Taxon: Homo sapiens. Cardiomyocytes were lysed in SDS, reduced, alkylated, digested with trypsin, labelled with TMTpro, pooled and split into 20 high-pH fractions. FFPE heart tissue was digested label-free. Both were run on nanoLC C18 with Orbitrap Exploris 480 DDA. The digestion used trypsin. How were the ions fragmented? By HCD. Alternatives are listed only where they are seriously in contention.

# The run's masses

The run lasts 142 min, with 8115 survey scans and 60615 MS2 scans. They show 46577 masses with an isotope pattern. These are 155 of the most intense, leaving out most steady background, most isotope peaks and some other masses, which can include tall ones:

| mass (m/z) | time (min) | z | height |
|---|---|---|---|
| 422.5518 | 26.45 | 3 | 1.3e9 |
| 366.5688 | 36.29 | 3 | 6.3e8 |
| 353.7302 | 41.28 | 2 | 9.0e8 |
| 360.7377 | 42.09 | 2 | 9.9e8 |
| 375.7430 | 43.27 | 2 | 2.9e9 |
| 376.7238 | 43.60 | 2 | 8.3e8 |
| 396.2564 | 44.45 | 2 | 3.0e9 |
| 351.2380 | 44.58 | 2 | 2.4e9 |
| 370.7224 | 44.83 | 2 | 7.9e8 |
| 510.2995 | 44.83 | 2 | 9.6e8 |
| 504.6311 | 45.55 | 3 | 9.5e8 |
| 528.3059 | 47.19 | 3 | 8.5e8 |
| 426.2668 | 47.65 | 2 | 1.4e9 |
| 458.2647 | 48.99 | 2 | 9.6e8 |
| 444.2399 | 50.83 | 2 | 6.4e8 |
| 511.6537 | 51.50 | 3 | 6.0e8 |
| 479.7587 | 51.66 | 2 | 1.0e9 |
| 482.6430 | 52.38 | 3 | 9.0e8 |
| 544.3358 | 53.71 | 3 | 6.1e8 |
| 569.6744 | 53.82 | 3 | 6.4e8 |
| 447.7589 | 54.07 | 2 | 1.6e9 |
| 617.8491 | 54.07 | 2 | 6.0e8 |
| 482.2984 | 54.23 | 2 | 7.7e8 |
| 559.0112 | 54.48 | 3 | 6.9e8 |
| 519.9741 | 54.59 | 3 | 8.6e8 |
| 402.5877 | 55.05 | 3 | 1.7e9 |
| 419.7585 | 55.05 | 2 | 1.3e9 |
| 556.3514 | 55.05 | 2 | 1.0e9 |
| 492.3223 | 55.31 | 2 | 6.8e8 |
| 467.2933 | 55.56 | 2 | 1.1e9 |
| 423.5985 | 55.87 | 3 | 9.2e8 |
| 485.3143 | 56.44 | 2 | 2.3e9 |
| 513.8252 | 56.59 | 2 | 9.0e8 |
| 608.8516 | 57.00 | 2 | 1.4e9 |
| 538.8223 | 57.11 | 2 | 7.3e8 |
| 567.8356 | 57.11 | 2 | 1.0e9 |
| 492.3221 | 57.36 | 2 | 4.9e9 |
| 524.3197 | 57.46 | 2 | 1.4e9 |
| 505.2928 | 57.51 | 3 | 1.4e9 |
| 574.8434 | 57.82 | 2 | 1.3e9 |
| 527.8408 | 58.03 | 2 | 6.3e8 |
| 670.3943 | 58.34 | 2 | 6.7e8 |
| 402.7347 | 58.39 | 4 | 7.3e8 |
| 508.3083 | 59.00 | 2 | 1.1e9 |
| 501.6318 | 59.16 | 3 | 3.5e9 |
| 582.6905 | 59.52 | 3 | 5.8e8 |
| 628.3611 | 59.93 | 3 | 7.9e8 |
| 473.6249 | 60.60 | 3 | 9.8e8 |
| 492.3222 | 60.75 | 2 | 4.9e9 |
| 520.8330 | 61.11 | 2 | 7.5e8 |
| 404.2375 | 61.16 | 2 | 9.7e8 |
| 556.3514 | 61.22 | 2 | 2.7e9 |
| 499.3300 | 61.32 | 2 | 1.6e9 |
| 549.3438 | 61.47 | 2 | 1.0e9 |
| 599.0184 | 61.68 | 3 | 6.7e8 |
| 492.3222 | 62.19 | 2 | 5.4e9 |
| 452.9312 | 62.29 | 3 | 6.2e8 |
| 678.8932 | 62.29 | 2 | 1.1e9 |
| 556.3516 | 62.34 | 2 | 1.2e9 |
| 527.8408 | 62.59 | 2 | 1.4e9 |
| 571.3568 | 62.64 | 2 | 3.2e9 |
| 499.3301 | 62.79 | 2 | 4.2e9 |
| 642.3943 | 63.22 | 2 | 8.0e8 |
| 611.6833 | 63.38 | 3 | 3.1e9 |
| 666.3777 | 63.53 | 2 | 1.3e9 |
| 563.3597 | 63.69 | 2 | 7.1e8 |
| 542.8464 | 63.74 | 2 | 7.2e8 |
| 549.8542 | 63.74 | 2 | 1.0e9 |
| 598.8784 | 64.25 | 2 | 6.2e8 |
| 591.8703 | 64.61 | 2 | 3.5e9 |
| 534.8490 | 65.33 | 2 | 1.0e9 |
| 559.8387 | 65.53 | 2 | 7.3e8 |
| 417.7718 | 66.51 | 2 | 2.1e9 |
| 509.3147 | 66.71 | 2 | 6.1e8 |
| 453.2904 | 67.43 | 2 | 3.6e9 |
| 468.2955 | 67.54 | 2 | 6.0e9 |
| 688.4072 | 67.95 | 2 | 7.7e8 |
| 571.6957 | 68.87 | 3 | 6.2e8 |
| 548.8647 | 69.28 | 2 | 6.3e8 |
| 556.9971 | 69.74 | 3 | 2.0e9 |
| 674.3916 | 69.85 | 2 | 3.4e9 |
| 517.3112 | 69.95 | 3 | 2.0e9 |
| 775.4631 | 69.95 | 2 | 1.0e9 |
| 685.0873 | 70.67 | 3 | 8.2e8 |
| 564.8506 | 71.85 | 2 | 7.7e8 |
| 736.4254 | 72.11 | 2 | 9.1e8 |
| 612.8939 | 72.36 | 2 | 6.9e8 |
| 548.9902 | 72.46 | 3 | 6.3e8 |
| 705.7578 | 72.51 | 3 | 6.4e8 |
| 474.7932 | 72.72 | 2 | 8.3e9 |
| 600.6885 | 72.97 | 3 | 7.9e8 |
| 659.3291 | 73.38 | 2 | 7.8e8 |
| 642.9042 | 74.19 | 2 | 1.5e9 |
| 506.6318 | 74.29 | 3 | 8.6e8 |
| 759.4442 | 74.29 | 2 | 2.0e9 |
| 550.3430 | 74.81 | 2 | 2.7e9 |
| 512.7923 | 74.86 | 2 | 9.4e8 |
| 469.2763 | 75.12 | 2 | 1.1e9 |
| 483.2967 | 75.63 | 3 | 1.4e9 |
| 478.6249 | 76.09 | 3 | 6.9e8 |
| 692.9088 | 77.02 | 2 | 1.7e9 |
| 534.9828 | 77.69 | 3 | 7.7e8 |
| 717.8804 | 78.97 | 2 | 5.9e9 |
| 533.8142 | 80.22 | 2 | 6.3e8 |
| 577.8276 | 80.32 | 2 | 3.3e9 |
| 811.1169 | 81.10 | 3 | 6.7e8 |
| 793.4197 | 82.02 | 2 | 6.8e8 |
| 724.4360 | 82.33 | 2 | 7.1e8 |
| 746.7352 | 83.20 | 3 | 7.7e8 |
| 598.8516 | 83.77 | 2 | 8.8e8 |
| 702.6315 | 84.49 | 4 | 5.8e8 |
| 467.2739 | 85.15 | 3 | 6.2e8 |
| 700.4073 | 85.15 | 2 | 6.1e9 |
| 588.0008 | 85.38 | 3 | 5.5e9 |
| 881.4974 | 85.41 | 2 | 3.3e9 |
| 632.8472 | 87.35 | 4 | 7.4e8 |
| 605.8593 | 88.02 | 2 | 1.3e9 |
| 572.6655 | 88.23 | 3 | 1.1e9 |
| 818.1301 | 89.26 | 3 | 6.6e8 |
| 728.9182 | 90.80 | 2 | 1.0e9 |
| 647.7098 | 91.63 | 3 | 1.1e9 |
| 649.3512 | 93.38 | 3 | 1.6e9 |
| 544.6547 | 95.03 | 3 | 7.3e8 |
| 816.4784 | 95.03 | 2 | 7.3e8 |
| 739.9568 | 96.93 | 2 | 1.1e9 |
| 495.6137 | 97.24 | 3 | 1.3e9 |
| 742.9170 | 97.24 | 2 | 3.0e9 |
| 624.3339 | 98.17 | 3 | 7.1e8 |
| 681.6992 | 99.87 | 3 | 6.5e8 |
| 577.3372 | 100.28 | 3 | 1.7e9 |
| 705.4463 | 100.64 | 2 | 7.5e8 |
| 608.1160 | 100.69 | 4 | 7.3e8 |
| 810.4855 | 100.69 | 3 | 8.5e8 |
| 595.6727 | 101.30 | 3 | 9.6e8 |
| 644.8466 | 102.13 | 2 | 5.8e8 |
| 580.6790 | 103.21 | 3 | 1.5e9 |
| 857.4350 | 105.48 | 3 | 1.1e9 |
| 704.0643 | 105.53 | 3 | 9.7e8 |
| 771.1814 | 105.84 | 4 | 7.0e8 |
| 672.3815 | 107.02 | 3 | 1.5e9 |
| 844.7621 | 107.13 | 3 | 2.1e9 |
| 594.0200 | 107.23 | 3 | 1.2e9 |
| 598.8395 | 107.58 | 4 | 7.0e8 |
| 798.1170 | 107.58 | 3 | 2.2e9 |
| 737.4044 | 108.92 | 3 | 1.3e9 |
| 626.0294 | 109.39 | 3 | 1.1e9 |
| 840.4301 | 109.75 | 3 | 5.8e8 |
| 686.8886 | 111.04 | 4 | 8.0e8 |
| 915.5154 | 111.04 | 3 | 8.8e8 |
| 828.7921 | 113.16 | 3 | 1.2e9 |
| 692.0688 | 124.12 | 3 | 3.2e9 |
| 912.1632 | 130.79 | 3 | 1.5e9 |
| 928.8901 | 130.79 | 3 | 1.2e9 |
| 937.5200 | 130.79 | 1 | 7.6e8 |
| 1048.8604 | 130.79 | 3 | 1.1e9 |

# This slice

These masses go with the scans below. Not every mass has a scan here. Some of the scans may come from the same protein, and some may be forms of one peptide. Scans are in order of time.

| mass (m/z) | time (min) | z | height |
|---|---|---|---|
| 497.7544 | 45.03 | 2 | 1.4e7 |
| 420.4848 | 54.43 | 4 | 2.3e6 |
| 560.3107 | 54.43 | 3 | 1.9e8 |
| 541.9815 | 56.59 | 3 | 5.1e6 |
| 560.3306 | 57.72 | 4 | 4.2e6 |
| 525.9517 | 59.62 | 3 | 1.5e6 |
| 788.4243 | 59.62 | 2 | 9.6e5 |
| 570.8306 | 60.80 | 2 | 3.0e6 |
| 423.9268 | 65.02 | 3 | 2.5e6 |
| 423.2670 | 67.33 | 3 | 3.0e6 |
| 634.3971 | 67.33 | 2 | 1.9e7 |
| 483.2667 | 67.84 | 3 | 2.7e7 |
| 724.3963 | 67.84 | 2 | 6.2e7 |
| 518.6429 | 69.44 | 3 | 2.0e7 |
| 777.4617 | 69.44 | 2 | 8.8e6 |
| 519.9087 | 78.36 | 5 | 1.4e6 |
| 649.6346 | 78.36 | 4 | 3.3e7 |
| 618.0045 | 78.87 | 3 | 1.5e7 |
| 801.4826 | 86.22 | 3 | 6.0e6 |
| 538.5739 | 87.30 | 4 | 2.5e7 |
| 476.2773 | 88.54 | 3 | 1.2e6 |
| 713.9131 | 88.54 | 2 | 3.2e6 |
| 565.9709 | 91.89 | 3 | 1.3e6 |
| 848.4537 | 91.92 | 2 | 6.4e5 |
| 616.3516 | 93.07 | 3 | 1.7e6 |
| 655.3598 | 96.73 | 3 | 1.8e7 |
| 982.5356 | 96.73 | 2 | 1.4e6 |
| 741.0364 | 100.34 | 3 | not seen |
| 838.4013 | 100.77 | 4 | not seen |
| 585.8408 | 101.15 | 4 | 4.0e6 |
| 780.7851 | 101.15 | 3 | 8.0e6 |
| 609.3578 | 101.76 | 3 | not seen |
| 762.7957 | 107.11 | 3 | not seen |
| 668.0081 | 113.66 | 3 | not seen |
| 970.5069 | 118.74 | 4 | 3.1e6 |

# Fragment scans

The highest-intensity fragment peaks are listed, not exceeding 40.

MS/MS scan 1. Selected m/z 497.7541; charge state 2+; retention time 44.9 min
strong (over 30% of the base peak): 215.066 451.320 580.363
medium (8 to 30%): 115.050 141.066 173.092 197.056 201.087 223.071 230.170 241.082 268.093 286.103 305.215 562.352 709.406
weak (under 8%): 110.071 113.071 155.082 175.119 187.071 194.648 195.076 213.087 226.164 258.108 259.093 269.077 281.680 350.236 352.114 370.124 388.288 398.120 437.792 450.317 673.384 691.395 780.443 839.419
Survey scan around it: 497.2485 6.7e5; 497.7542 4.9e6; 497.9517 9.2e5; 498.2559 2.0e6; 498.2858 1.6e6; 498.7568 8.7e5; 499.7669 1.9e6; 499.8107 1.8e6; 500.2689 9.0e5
Peptide call: no peptide assigned

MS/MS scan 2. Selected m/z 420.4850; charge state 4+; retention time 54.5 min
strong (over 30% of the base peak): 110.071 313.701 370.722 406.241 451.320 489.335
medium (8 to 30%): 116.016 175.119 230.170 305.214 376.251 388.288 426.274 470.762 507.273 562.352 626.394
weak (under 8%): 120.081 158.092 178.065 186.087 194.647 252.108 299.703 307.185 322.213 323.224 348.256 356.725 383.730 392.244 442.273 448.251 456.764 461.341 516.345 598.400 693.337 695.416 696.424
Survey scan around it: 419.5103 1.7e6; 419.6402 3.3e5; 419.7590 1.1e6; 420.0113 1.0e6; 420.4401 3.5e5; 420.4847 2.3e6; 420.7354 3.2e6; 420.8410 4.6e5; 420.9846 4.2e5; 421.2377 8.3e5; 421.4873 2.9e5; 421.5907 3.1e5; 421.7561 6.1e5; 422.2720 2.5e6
Peptide call: (+304.21)-ALHNAEC(+57.02)QK(+304.21) [99%]
Fragment assignments: 110.071 = immonium H, 370.722 = b4++, 489.335 = b2, 313.701 = b3++, 451.320 = y1, 406.241 = b5++, 305.214 = cleaved tag, 376.251 = b1, 562.352 = y2-NH3, 470.762 = b6++, 626.394 = b3, 252.108 = int HN, 158.092 = int NA-CO, 598.400 = a3, 186.087 = int NA, 348.256 = a1, 461.341 = a2

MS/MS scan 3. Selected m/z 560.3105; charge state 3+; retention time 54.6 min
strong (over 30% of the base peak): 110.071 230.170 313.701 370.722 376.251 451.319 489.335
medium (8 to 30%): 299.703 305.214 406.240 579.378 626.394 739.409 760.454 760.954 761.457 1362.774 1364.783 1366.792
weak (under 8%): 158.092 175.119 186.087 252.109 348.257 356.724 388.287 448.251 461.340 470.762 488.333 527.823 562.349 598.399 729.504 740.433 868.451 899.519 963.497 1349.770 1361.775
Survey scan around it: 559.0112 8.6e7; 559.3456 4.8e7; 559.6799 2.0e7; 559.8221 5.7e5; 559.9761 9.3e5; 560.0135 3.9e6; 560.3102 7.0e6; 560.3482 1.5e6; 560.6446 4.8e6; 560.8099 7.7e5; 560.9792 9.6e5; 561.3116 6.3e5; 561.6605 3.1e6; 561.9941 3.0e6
Same neutral mass as scan 2, in a different charge state and at about the same time. Recurring here: that scan's b1, b2, b3, b3++, b4++, b5++, b6++ and y1.
Peptide call: (+304.21)-ALHNAEC(+57.02)QK(+304.21) [99%]
Fragment assignments: 110.071 = immonium H, 489.335 = b2, 370.722 = b4++, 313.701 = b3++, 376.251 = b1, 451.319 = y1, 305.214 = cleaved tag, 739.409 = y3, 626.394 = b3, 406.240 = b5++, 579.378 = y2, 461.340 = a2, 470.762 = b6++, 252.109 = int HN, 562.349 = y2-NH3, 348.257 = a1, 868.451 = y4, 598.399 = a3, 186.087 = int NA, 158.092 = int NA-CO, 740.433 = b4

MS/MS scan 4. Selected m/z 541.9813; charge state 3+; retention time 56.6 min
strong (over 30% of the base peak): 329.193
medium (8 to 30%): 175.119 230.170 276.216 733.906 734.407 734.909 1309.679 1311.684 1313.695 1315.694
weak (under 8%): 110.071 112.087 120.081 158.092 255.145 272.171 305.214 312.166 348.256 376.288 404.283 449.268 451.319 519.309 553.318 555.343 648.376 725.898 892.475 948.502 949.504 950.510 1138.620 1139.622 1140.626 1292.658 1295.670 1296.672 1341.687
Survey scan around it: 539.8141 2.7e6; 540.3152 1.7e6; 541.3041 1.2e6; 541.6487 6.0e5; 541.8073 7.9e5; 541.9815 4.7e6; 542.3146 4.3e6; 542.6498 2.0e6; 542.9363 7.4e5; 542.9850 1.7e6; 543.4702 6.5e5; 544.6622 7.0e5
Peptide call: (+304.21)-VDK(+304.21)SAADGPR [99%]
Fragment assignments: 329.193 = y3, 175.119 = y1, 305.214 = cleaved tag, 312.166 = y3-NH3, 648.376 = b7++, 519.309 = b2, 255.145 = y2-NH3, 376.288 = a1, 404.283 = b1, 158.092 = y1-NH3, 553.318 = y8++, 555.343 = b5++, 272.171 = y2, 112.087 = immonium R-NH3

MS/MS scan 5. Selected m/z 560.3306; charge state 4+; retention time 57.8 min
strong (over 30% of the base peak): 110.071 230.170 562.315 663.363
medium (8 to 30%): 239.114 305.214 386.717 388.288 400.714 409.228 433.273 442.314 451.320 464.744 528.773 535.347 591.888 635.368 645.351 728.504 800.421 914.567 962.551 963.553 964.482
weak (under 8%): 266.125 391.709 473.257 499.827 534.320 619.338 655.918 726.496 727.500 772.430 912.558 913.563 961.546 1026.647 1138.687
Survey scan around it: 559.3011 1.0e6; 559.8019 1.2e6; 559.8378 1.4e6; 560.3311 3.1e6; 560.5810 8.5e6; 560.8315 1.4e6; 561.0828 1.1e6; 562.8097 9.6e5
Peptide call: (+304.21)-QETHQQLADK(+304.21)K(+304.21) [99%]
Fragment assignments: 110.071 = immonium H, 663.363 = b3, 562.315 = b2, 464.744 = b5++, 433.273 = b1, 451.320 = y1, 535.347 = y4++, 528.773 = b6++, 800.421 = b4, 400.714 = b4++, 305.214 = cleaved tag, 591.888 = y5++, 645.351 = b3-H2O, 239.114 = int TH, 635.368 = a3, 442.314 = y2++, 534.320 = a2, 772.430 = a4, 499.827 = y3++, 655.918 = y6++, 266.125 = int HQ, 391.709 = b4-H2O++

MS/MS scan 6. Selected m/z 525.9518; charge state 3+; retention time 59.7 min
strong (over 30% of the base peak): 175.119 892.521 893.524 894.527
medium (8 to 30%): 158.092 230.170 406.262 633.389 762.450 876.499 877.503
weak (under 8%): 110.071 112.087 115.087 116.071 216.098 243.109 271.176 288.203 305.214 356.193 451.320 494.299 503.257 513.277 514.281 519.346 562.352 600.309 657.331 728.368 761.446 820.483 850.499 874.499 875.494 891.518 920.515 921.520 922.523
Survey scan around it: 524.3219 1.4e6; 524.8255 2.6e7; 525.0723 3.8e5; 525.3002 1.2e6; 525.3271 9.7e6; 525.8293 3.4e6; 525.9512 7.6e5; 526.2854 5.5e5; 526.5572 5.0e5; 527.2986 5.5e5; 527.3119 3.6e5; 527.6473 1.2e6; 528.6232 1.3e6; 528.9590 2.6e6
Peptide call: (+304.21)-LGSASQAGPPGSSR [99%]
Fragment assignments: 175.119 = y1, 633.389 = b4, 158.092 = y1-NH3, 305.214 = cleaved tag, 562.352 = b3, 657.331 = y7, 112.087 = immonium R-NH3, 503.257 = y5, 600.309 = y6, 728.368 = y8

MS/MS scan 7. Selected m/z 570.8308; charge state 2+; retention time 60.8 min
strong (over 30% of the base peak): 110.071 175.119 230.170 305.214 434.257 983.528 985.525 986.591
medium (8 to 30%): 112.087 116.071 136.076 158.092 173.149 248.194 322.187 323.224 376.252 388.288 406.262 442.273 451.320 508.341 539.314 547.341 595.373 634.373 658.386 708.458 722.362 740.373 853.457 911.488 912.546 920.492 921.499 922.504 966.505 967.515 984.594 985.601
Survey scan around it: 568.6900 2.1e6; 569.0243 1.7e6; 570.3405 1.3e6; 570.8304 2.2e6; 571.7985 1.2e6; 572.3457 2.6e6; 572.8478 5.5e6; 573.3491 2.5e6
Peptide call: (+304.21)-SSSSSLLR [90%]
Fragment assignments: 175.119 = y1, 305.214 = cleaved tag, 158.092 = y1-NH3, 740.373 = b5, 112.087 = immonium R-NH3, 853.457 = b6, 722.362 = b5-H2O

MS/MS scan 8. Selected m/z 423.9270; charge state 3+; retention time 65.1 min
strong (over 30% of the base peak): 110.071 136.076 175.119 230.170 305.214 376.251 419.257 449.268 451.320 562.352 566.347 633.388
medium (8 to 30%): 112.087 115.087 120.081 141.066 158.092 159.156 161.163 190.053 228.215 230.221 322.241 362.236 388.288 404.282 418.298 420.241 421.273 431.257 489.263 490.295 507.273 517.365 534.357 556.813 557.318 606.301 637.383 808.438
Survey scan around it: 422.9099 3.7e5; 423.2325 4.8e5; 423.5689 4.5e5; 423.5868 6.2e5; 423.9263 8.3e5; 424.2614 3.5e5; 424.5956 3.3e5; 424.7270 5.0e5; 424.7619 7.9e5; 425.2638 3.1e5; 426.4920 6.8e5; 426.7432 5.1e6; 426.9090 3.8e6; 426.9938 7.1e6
Peptide call: (+304.21)-GSLAADK(+304.21) [99%]
Fragment assignments: 451.320 = y1, 305.214 = cleaved tag, 449.268 = b2, 562.352 = b3, 566.347 = y2, 633.388 = b4, 534.357 = a3, 421.273 = a2, 431.257 = b2-H2O, 362.236 = b1, 637.383 = y3

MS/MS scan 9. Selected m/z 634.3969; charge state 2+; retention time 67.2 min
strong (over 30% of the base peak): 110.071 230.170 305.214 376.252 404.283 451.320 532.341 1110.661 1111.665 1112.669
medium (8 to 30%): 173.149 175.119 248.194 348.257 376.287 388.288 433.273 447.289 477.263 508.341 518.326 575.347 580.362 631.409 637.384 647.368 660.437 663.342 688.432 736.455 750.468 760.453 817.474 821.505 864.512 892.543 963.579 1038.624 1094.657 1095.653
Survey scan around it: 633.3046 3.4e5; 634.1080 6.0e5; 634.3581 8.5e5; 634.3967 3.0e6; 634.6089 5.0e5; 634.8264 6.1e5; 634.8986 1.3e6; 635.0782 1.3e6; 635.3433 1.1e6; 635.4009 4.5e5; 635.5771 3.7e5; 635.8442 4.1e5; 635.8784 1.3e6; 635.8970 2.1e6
Peptide call: (+304.21)-AAAGIEK(+304.21) [99%]
Fragment assignments: 305.214 = cleaved tag, 451.320 = y1, 376.252 = b1, 575.347 = b4, 447.289 = b2, 817.474 = b6, 518.326 = b3, 580.362 = y2, 688.432 = b5, 348.257 = a1, 750.468 = y4, 892.543 = y6, 821.505 = y5, 660.437 = a5

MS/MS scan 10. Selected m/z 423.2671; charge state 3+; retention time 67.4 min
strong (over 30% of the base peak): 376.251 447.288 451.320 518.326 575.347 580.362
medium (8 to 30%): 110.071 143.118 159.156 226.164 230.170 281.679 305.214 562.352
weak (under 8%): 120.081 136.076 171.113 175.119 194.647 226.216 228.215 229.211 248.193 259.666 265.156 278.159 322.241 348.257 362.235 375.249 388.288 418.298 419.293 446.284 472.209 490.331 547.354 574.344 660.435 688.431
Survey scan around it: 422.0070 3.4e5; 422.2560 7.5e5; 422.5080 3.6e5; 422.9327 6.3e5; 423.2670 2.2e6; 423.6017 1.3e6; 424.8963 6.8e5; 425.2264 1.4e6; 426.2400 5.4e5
The same neutral mass as scan 9, in a different charge state and at about the same time. Recurring here: that scan's b1, b2, b3, b4, b5, y1 and y2.
Peptide call: (+304.21)-AAAGIEK(+304.21) [99%]
Fragment assignments: 575.347 = b4, 451.320 = y1, 447.288 = b2, 580.362 = y2, 518.326 = b3, 376.251 = b1, 305.214 = cleaved tag, 143.118 = int GI-CO, 562.352 = y2-H2O, 226.164 = y1++, 281.679 = y2-H2O++, 348.257 = a1, 490.331 = a3, 419.293 = a2, 688.431 = b5, 660.435 = a5, 547.354 = a4, 171.113 = int GI

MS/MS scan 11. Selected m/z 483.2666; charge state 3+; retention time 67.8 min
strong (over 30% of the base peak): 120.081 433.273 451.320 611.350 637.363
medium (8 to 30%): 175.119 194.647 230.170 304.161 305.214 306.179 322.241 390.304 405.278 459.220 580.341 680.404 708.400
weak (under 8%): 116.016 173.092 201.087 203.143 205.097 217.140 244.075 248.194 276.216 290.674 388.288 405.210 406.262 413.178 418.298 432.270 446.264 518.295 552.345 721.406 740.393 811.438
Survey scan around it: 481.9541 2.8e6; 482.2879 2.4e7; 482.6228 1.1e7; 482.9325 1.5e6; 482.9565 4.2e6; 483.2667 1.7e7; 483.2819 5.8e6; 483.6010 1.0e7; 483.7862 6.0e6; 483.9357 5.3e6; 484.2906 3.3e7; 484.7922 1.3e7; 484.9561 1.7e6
Peptide call: (+304.21)-QFGAEC(+57.02)K(+304.21) [99%]
Fragment assignments: 433.273 = b1, 120.081 = immonium F, 451.320 = y1, 637.363 = b3, 611.350 = y2, 305.214 = cleaved tag, 708.400 = b4, 580.341 = b2, 405.278 = a1, 680.404 = a4, 306.179 = y2++, 201.087 = int AE, 740.393 = y3, 173.092 = int AE-CO, 552.345 = a2, 205.097 = int FG

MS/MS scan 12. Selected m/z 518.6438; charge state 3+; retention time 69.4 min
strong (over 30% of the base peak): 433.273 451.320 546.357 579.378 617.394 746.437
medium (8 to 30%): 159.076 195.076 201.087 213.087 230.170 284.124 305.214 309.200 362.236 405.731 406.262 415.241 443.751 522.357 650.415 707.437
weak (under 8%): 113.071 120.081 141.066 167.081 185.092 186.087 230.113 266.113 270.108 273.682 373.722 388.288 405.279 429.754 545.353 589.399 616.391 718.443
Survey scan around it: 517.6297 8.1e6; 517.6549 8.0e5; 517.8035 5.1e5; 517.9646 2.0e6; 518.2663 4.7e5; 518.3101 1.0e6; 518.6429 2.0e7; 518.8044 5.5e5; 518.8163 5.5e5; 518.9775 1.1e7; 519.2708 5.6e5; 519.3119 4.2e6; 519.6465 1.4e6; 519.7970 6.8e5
Peptide call: (+304.21)-GALAETGAGAK(+304.21) [99%]
Fragment assignments: 546.357 = b3, 617.394 = b4, 451.320 = y1, 579.378 = y3, 433.273 = b2, 746.437 = b5, 522.357 = y2, 159.076 = int TG, 707.437 = y5, 201.087 = int AE, 305.214 = cleaved tag, 650.415 = y4, 362.236 = b1, 405.279 = a2, 186.087 = int GAG, 141.066 = int TG-H2O, 718.443 = a5, 589.399 = a4, 230.113 = int TGA

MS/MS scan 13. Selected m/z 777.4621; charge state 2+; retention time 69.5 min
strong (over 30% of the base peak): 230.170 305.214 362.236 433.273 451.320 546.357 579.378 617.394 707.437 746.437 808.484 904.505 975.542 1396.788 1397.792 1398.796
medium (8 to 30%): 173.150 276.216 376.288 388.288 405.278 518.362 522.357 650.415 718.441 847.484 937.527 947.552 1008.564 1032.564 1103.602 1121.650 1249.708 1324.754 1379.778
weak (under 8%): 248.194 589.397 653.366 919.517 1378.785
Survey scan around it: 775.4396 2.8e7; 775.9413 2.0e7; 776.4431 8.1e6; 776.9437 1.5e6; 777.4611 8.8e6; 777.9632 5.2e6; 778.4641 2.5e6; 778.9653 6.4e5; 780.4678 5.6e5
Same neutral mass as scan 12, in a different charge state and at about the same time. The peaks in common include that scan's b3, b4, b5, y1, y2, y3, y4 and y5.
Peptide call: (+304.21)-GALAETGAGAK(+304.21) [99%]
Fragment assignments: 433.273 = b2, 546.357 = b3, 451.320 = y1, 746.437 = b5, 617.394 = b4, 579.378 = y3, 707.437 = y5, 808.484 = y6, 362.236 = b1, 305.214 = cleaved tag, 975.542 = b8, 904.505 = b7, 1008.564 = y8, 405.278 = a2, 1032.564 = b9, 847.484 = b6, 522.357 = y2, 518.362 = a3, 650.415 = y4, 937.527 = y7, 1103.602 = b10, 718.441 = a5, 1121.650 = y9, 947.552 = a8, 919.517 = y7-H2O, 589.397 = a4

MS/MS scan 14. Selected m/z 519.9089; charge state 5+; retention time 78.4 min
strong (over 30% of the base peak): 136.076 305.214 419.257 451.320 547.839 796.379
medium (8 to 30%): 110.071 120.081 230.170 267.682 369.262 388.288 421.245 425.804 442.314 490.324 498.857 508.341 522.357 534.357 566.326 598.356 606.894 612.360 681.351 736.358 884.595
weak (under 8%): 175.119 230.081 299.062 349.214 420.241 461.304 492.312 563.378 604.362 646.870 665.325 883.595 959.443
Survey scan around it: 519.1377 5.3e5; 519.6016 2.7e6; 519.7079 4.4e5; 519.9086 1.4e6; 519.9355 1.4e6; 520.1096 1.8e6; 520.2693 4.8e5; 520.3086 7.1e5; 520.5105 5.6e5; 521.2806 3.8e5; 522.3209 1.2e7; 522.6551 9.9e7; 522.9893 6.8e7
Peptide call: (+304.21)-K(+304.21)LEDEC(+57.02)SELK(+304.21)K(+304.21) [99%]
Fragment assignments: 451.320 = y1, 547.839 = b4++, 305.214 = cleaved tag, 442.314 = y2++, 612.360 = b5++, 498.857 = y3++, 490.324 = b3++, 425.804 = b2++, 369.262 = b1++, 606.894 = y5++, 563.378 = y4++

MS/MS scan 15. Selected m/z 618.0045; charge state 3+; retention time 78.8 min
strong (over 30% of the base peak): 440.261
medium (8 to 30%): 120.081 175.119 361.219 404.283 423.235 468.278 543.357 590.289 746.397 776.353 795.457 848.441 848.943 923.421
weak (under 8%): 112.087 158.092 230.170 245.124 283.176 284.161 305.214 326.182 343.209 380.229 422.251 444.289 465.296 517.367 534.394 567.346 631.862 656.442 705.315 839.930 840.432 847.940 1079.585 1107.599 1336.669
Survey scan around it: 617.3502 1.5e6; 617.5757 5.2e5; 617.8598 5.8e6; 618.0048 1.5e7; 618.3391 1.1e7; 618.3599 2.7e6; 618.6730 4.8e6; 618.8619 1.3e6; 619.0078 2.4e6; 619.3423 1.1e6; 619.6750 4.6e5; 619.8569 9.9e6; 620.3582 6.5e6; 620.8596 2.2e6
Peptide call: (+304.21)-RVLQQFADNDVSR [99%]
Fragment assignments: 175.119 = y1, 361.219 = y3, 590.289 = y5, 543.357 = b2-NH3, 120.081 = immonium F, 746.397 = b10++, 923.421 = y8, 776.353 = y7, 631.862 = b8++, 656.442 = b3-NH3, 158.092 = y1-NH3, 112.087 = immonium R-NH3, 245.124 = y2-NH3, 305.214 = cleaved tag, 705.315 = y6, 465.296 = b5++, 343.209 = y3-H2O

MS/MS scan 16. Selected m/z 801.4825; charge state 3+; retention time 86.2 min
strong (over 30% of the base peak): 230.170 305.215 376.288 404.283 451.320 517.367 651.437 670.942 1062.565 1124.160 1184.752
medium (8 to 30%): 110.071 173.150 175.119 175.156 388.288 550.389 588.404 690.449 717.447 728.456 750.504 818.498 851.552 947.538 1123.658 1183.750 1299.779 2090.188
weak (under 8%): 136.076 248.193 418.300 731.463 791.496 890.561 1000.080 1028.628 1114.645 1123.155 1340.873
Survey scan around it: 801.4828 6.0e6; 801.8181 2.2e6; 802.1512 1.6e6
Peptide call: (+304.21)-VIAETEN(+0.98)GK(+304.21)TVTVK(+304.21) [99%]
Fragment assignments: 404.283 = b1, 451.320 = y1, 305.215 = cleaved tag, 517.367 = b2, 670.942 = y7++, 1062.565 = b7, 651.437 = y3, 376.288 = a1, 717.447 = b4, 588.404 = b3, 550.389 = y2, 947.538 = b6, 851.552 = y5, 750.504 = y4, 728.456 = y8++, 690.449 = int GK(+304.21)TV, 818.498 = b5, 1340.873 = y7, 1000.080 = y13++

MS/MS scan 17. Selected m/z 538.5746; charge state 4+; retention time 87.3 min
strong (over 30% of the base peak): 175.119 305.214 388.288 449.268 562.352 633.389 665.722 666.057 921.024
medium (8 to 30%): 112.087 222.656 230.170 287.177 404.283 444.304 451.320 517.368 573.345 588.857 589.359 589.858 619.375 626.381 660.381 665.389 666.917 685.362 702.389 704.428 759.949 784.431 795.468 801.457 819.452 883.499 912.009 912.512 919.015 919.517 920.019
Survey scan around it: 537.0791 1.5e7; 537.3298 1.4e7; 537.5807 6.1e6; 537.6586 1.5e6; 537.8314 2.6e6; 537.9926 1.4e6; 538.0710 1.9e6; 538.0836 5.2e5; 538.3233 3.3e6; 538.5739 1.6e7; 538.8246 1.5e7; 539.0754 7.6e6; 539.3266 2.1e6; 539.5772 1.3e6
Relative to scan 8, this peptide measures about 881.51 Da heavier. Shared peaks include that scan's b2, b3 and b4.
Peptide call: (+304.21)-GSLAADK(+304.21)VVEEIRR [99%]
Fragment assignments: 175.119 = y1, 562.352 = b3, 305.214 = cleaved tag, 449.268 = b2, 633.389 = b4, 626.381 = b7++, 222.656 = y3++, 784.431 = y6-NH3, 819.452 = b6, 112.087 = immonium R-NH3, 685.362 = y5-NH3, 702.389 = y5, 801.457 = y6, 287.177 = y4++, 883.499 = y7-NH3, 666.917 = y8++, 573.345 = y4, 619.375 = int ADK(+304.21), 759.949 = y10++, 444.304 = y3, 704.428 = b5, 795.468 = y11++

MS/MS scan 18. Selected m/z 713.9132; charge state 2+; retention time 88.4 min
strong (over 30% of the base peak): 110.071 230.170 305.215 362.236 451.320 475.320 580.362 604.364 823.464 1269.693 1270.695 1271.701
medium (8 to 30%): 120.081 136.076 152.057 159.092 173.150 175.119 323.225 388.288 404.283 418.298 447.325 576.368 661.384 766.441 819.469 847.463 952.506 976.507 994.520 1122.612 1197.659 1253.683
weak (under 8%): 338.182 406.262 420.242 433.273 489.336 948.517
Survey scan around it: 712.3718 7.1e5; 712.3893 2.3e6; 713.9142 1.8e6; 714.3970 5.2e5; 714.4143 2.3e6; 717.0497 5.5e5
Peptide call: (+304.21)-GLEGWEK(+304.21) [99%]
Fragment assignments: 451.320 = y1, 305.215 = cleaved tag, 362.236 = b1, 604.364 = b3, 823.464 = y4, 475.320 = b2, 580.362 = y2, 661.384 = b4, 819.469 = a5, 976.507 = b6, 847.463 = b5, 447.325 = a2, 766.441 = y3, 952.506 = y5, 576.368 = a3, 159.092 = immonium W, 948.517 = a6

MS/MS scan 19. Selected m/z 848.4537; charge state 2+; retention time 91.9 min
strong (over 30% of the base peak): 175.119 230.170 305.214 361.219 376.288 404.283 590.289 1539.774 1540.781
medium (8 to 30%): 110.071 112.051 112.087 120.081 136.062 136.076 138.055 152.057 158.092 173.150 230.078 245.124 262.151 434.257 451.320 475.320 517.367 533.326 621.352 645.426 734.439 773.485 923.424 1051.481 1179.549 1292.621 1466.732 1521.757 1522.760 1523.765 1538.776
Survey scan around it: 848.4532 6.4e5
Relative to scan 15, this peptide measures about 156.10 Da lighter. The peaks in common include scan 15's y1, y3, y5 and y8.
Peptide call: (+304.21)-VLQQFADNDVSR [99%]
Fragment assignments: 590.289 = y5, 361.219 = y3, 404.283 = b1, 175.119 = y1, 305.214 = cleaved tag, 376.288 = a1, 517.367 = b2, 1292.621 = y11, 120.081 = immonium F, 645.426 = b3, 773.485 = b4, 245.124 = y2-NH3, 923.424 = y8, 158.092 = y1-NH3, 262.151 = y2, 1179.549 = y10, 230.078 = int DN, 112.087 = immonium R-NH3, 1051.481 = y9

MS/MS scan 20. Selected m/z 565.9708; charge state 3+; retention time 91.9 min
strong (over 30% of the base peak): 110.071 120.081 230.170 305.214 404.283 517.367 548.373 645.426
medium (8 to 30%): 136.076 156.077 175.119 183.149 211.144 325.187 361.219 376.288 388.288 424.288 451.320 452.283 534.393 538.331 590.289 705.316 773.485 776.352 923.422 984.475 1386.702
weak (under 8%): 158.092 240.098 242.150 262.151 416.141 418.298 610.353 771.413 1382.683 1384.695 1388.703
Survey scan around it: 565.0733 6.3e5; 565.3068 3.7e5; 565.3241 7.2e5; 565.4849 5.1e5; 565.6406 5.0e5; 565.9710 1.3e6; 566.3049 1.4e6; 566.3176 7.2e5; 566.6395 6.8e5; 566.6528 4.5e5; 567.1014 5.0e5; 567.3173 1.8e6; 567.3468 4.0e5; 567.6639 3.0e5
The same neutral mass as scan 19, in a different charge state and at about the same time. Shared peaks include that scan's b2, b3, b4, y1, y2, y3, y5 and y8.
Peptide call: (+304.21)-VLQQFADNDVSR [99%]
Fragment assignments: 120.081 = immonium F, 404.283 = b1, 517.367 = b2, 305.214 = cleaved tag, 645.426 = b3, 776.352 = y7, 175.119 = y1, 590.289 = y5, 361.219 = y3, 376.288 = a1, 705.316 = y6, 923.422 = y8, 773.485 = b4, 158.092 = y1-NH3, 262.151 = y2, 416.141 = int ADND, 242.150 = int LQ

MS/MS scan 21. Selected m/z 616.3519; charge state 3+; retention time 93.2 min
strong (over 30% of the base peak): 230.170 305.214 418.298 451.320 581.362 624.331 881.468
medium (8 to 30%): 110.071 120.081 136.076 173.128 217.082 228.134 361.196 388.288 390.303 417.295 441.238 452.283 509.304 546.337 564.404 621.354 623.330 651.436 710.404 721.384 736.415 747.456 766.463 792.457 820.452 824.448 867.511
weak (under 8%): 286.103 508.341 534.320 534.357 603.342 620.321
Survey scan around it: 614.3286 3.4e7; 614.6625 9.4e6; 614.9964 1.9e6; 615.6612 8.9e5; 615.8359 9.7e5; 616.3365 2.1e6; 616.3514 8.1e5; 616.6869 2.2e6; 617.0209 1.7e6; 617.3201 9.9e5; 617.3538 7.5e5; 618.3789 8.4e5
Peptide call: (+304.21)-LYENGVTDSLK(+304.21) [99%]
Fragment assignments: 451.320 = y1, 418.298 = b1, 881.468 = b5, 305.214 = cleaved tag, 581.362 = b2, 710.404 = b3, 136.076 = immonium Y, 651.436 = y3, 564.404 = y2, 217.082 = int TD, 824.448 = b4, 390.303 = a1, 867.511 = y5, 766.463 = y4

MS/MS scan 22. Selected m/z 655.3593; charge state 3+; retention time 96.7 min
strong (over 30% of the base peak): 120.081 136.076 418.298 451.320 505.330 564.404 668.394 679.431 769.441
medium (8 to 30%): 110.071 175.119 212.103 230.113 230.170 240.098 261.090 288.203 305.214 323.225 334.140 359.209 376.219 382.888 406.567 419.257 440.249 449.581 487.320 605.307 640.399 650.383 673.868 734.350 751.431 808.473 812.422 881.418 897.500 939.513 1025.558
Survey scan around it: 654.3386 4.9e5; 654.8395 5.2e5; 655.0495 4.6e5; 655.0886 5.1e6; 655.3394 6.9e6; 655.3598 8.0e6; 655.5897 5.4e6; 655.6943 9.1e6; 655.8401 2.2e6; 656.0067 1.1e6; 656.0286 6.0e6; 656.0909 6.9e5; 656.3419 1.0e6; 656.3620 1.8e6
Peptide call: (+304.21)-LSYTQQMEDLK(+304.21) [99%]
Fragment assignments: 451.320 = y1, 668.394 = b3, 505.330 = b2, 136.076 = immonium Y, 418.298 = b1, 769.441 = b4, 679.431 = y3, 564.404 = y2, 751.431 = b4-H2O, 897.500 = b5, 808.473 = y4, 305.214 = cleaved tag, 640.399 = a3, 650.383 = b3-H2O, 230.113 = int TQ, 487.320 = b2-H2O, 212.103 = int TQ-H2O, 261.090 = int ME, 1025.558 = b6, 939.513 = y5

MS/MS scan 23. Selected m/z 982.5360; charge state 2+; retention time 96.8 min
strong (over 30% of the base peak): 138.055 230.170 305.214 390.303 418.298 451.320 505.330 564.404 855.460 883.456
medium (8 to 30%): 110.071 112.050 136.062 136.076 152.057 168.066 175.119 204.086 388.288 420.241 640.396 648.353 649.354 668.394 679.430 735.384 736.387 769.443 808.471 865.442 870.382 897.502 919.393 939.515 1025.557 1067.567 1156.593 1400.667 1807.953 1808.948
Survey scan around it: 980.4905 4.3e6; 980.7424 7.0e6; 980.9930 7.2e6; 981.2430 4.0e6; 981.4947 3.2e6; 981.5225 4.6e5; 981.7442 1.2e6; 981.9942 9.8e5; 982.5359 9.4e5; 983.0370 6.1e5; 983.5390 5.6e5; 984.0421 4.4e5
Same neutral mass as scan 22, at another charge and at about the same time. Recurring here: that scan's b4, b5, b6, y1, y2, y3, y4 and y5.
Peptide call: (+304.21)-LSYTQQMEDLK(+304.21) [99%]
Fragment assignments: 451.320 = y1, 418.298 = b1, 305.214 = cleaved tag, 564.404 = y2, 505.330 = b2, 390.303 = a1, 1025.557 = b6, 668.394 = b3, 897.502 = b5, 679.430 = y3, 939.515 = y5, 769.443 = b4, 1400.667 = b9, 808.471 = y4, 640.396 = a3, 136.076 = immonium Y, 1067.567 = y6, 1156.593 = b7

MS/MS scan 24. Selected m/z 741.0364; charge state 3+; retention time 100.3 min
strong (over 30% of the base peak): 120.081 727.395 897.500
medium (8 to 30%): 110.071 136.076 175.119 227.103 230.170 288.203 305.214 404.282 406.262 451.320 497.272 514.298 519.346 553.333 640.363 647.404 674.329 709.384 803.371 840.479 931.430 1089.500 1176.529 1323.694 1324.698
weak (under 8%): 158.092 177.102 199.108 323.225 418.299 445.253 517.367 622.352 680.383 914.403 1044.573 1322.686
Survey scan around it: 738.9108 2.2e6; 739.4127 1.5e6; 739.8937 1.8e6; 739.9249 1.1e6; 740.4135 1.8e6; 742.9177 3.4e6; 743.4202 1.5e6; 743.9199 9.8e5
Peptide call: (+304.21)-TFSSLGFSGTQEC(+57.02)PELR with an M+1 precursor [99%]
Fragment assignments: 120.081 = immonium F, 727.395 = b4, 897.500 = b6, 175.119 = y1, 674.329 = y5, 709.384 = b4-H2O, 514.298 = y4, 288.203 = y2, 305.214 = cleaved tag, 406.262 = b1, 803.371 = y6, 640.363 = b3, 227.103 = int PE, 1176.529 = y10, 1089.500 = y9, 931.430 = y7, 553.333 = b2, 840.479 = b5, 497.272 = y4-NH3, 622.352 = b3-H2O, 199.108 = int PE-CO, 158.092 = y1-NH3, 1044.573 = b7, 914.403 = y7-NH3

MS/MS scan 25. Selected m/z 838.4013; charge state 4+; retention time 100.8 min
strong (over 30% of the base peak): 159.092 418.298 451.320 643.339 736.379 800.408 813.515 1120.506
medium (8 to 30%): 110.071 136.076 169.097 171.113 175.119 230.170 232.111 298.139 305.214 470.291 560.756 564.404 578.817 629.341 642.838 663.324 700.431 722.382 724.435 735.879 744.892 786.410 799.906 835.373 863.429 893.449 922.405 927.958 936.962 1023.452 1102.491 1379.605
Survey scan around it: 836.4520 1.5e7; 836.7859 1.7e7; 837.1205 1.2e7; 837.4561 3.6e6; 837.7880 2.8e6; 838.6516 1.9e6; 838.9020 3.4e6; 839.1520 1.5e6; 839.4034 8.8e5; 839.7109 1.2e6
Peptide call: (+304.21)-K(+304.21)SDC(+57.02)GEWQWSVC(+57.02)VPTSGDC(+57.02)GLGTR [99%]
Fragment assignments: 1120.506 = y11, 643.339 = b6++, 800.408 = b8++, 159.092 = immonium W, 736.379 = b7++, 663.324 = y6, 922.405 = y9, 927.958 = b10-H2O++, 1023.452 = y10, 305.214 = cleaved tag, 470.291 = b3++, 175.119 = y1, 560.756 = y11++, 171.113 = int GL, 936.962 = b10++, 835.373 = y8, 1379.605 = y13, 578.817 = b5++, 893.449 = b9++, 1102.491 = y11-H2O

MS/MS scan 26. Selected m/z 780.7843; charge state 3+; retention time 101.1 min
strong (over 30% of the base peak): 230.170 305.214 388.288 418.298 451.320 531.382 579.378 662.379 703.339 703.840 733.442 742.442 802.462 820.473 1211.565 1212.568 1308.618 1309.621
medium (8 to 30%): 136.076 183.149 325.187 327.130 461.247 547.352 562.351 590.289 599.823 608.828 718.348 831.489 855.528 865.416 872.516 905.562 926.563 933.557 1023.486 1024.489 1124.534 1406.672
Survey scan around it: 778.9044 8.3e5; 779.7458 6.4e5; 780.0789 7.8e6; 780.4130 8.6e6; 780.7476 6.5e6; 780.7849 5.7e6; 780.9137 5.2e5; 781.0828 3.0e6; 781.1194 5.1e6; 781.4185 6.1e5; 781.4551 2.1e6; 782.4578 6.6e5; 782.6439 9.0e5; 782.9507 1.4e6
Peptide call: NK(+304.21)DPLNETVVALYQK(+304.21) [99%]
Fragment assignments: 662.379 = b3, 451.320 = y1, 742.442 = y3, 579.378 = y2, 305.214 = cleaved tag, 926.563 = y5, 872.516 = b5, 562.351 = y2-NH3, 608.828 = b8++, 136.076 = immonium Y, 547.352 = b2, 855.528 = y4, 325.187 = int PLN, 599.823 = b8-H2O++

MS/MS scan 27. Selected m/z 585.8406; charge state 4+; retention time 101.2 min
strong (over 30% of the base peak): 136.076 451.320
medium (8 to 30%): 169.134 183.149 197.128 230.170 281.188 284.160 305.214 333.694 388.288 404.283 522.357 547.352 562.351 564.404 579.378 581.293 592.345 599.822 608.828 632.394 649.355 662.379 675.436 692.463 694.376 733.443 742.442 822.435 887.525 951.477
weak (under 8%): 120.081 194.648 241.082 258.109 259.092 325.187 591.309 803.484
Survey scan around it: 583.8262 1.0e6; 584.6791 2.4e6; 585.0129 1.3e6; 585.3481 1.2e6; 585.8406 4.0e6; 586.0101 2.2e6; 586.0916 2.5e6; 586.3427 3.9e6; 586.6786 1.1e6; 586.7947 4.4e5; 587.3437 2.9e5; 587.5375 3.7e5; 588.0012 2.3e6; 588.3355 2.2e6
The same neutral mass as scan 26, in a different charge state and at about the same time. Shared peaks include scan 26's b2, b3, b8++, y1, y2 and y3.
Peptide call: NK(+304.21)DPLNETVVALYQK(+304.21) [90%]
Fragment assignments: 451.320 = y1, 136.076 = immonium Y, 579.378 = y2, 305.214 = cleaved tag, 662.379 = b3, 562.351 = y2-NH3, 742.442 = y3, 547.352 = b2, 599.822 = b8-H2O++, 649.355 = b9-H2O++, 608.828 = b8++, 325.187 = int PLN

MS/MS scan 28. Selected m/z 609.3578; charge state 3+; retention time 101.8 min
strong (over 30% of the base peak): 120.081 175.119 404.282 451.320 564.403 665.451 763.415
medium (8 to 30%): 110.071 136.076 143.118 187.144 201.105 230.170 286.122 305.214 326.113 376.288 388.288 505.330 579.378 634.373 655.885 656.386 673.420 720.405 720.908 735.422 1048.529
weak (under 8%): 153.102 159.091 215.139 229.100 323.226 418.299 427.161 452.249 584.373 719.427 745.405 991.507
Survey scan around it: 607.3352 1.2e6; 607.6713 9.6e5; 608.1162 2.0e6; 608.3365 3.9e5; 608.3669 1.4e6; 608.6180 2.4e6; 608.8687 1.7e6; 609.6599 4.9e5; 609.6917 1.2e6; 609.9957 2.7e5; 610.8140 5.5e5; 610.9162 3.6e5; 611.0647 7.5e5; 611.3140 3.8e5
Peptide call: (+304.21)-VTEEPMGITLK(+304.21) [99%]
Fragment assignments: 451.320 = y1, 763.415 = b4, 404.282 = b1, 665.451 = y3, 564.403 = y2, 634.373 = b3, 305.214 = cleaved tag, 286.122 = int PMG, 1048.529 = b7, 187.144 = int IT-CO, 505.330 = b2, 735.422 = a4, 376.288 = a1, 201.105 = int PM-CO, 991.507 = b6, 215.139 = int IT, 229.100 = int PM, 745.405 = b4-H2O

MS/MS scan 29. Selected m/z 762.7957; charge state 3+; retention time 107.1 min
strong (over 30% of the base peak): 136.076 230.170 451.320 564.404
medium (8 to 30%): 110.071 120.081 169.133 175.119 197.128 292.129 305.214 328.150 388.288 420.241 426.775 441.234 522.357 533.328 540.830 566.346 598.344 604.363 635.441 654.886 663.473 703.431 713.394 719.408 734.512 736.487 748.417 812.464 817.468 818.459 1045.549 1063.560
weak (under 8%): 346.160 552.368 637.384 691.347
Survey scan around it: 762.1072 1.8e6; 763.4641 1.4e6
Peptide call: (+304.21)-K(+304.21)DIDDLELTLAK(+304.21) [98%]
Fragment assignments: 451.320 = y1, 305.214 = cleaved tag, 598.344 = b5++, 719.408 = b7++, 522.357 = y2, 654.886 = b6++, 736.487 = y4, 635.441 = y3, 426.775 = b2++, 540.830 = b4++, 817.468 = b9-H2O++

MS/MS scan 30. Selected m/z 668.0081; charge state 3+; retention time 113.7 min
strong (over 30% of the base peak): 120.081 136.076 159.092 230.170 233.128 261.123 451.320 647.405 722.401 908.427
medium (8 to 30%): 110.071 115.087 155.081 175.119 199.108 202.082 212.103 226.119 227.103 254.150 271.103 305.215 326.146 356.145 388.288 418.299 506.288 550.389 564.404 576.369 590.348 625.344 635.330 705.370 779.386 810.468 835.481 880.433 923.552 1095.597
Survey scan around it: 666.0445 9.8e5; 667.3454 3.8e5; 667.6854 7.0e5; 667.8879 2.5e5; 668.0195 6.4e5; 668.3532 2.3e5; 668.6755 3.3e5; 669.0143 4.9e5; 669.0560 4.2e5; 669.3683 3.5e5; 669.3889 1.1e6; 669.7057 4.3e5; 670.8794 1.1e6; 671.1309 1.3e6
Peptide call: no confident match

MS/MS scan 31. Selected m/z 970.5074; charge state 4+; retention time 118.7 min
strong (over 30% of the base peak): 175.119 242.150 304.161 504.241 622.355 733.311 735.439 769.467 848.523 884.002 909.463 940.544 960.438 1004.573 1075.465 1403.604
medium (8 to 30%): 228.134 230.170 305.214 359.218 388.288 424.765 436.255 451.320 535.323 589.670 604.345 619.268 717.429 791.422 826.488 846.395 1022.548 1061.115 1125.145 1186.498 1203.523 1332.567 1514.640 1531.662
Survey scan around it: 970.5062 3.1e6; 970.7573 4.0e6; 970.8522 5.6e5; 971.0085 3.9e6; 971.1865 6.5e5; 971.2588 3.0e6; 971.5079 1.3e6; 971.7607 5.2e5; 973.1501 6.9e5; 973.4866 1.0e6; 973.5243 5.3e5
Peptide call: (+304.21)-MVSLLQEK(+304.21)NDLQLQVQAEQDNLNDAEER [99%]
Fragment assignments: 735.439 = b4, 884.002 = b10++, 1004.573 = b12++, 504.241 = y4, 848.523 = b5, 940.544 = b11++, 622.355 = b3, 960.438 = y8, 242.150 = int LQ, 769.467 = b8++, 733.311 = y6, 1075.465 = y9, 304.161 = y2, 175.119 = y1, 1403.604 = y12, 1332.567 = y11, 1203.523 = y10, 436.255 = b1, 535.323 = b2, 1061.115 = b13++, 228.134 = int QV, 604.345 = b3-H2O, 1125.145 = b14++, 846.395 = y7, 791.422 = int EK(+304.21)ND, 619.268 = y5, 1514.640 = y13-NH3, 305.214 = cleaved tag, 1186.498 = y10-NH3, 826.488 = b9++, 1531.662 = y13, 717.429 = b4-H2O

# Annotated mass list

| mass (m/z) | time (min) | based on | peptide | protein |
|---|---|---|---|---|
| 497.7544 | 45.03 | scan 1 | not assigned | - |
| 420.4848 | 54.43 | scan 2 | (+304.21)-ALHNAEC(+57.02)QK(+304.21) | PTN |
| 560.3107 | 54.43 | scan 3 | (+304.21)-ALHNAEC(+57.02)QK(+304.21) | PTN |
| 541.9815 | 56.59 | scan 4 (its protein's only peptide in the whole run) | (+304.21)-VDK(+304.21)SAADGPR | FARSA (rests on one peptide) |
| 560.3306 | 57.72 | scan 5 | (+304.21)-QETHQQLADK(+304.21)K(+304.21) | MRPS5 |
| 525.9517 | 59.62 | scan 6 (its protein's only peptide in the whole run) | (+304.21)-LGSASQAGPPGSSR | FOXJ2 (rests on one peptide) |
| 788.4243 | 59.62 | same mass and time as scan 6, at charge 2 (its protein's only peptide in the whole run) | (+304.21)-LGSASQAGPPGSSR | FOXJ2 (rests on one peptide) |
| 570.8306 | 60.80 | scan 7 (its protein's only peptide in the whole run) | (+304.21)-SSSSSLLR | TMEM237 (rests on one peptide) |
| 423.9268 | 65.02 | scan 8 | (+304.21)-GSLAADK(+304.21) | HSD17B4 |
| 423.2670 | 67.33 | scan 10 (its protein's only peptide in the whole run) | (+304.21)-AAAGIEK(+304.21) | MRPL11 (rests on one peptide) |
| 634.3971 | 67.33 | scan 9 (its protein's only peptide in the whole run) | (+304.21)-AAAGIEK(+304.21) | MRPL11 (rests on one peptide) |
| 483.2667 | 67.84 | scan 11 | (+304.21)-QFGAEC(+57.02)K(+304.21) | PTN |
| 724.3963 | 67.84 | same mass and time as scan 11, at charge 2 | (+304.21)-QFGAEC(+57.02)K(+304.21) | PTN |
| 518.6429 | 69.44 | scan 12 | (+304.21)-GALAETGAGAK(+304.21) | MRPS5 |
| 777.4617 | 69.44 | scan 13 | (+304.21)-GALAETGAGAK(+304.21) | MRPS5 |
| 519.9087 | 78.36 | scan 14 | (+304.21)-K(+304.21)LEDEC(+57.02)SELK(+304.21)K(+304.21) | MYH6 (or a close relative) |
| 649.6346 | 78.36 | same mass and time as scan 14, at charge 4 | (+304.21)-K(+304.21)LEDEC(+57.02)SELK(+304.21)K(+304.21) | MYH6 (or a close relative) |
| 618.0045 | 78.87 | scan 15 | (+304.21)-RVLQQFADNDVSR | HSD17B4 |
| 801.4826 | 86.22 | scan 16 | (+304.21)-VIAETEN(+0.98)GK(+304.21)TVTVK(+304.21) | MYH6 |
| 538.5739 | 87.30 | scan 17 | (+304.21)-GSLAADK(+304.21)VVEEIRR | HSD17B4 |
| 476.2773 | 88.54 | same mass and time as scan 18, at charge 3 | (+304.21)-GLEGWEK(+304.21) | ADSS2 |
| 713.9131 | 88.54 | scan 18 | (+304.21)-GLEGWEK(+304.21) | ADSS2 |
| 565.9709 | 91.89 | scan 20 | (+304.21)-VLQQFADNDVSR | HSD17B4 |
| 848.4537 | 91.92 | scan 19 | (+304.21)-VLQQFADNDVSR | HSD17B4 |
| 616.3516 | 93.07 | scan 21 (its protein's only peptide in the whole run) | (+304.21)-LYENGVTDSLK(+304.21) | CYP20A1 (rests on one peptide) |
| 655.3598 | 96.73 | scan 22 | (+304.21)-LSYTQQMEDLK(+304.21) | MYH6 |
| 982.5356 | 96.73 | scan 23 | (+304.21)-LSYTQQMEDLK(+304.21) | MYH6 |
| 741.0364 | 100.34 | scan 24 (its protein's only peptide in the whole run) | (+304.21)-TFSSLGFSGTQEC(+57.02)PELR with an M+1 precursor | CYP20A1 (rests on one peptide) |
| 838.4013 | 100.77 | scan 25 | (+304.21)-K(+304.21)SDC(+57.02)GEWQWSVC(+57.02)VPTSGDC(+57.02)GLGTR | PTN |
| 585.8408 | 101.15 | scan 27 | NK(+304.21)DPLNETVVALYQK(+304.21) | MYH6 |
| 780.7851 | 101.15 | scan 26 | NK(+304.21)DPLNETVVALYQK(+304.21) | MYH6 |
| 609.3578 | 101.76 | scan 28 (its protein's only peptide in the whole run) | (+304.21)-VTEEPMGITLK(+304.21) | MPP1 (rests on one peptide) |
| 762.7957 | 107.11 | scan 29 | (+304.21)-K(+304.21)DIDDLELTLAK(+304.21) | MYH6 (or a close relative) |
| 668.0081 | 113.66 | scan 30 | not assigned | - |
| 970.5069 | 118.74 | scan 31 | (+304.21)-MVSLLQEK(+304.21)NDLQLQVQAEQDNLNDAEER | MYH6 |

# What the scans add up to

- Scans 2, 3, 11 and 25: 3 peptides of Pleiotrophin (PTN, P21246). These scans cover residues 44-67, 94-100 and 125-133 of its 168 residues.
- Scans 5, 12 and 13: 2 peptides of Small ribosomal subunit protein uS5m (MRPS5, P82675). These scans cover residues 101-111 and 356-366 of its 430 residues.
- Scans 8, 15, 17, 19 and 20: 4 peptides of Peroxisomal multifunctional enzyme type 2 (HSD17B4, P51659). These scans cover residues 51-64 and 543-555 of its 736 residues.
- Scans 14, 16, 22, 23, 26, 27, 29 and 31: 6 peptides of Myosin-6 (MYH6, P13533). These scans cover residues 59-72, 598-612, 879-906, 944-965 and 1308-1318 of its 1939 residues. 2 of the peptides could also come from a close relative.
- Scans 21 and 24: 2 peptides of Cytochrome P450 20A1 (CYP20A1, Q6UW02). These scans cover residues 126-136 and 397-413 of its 462 residues.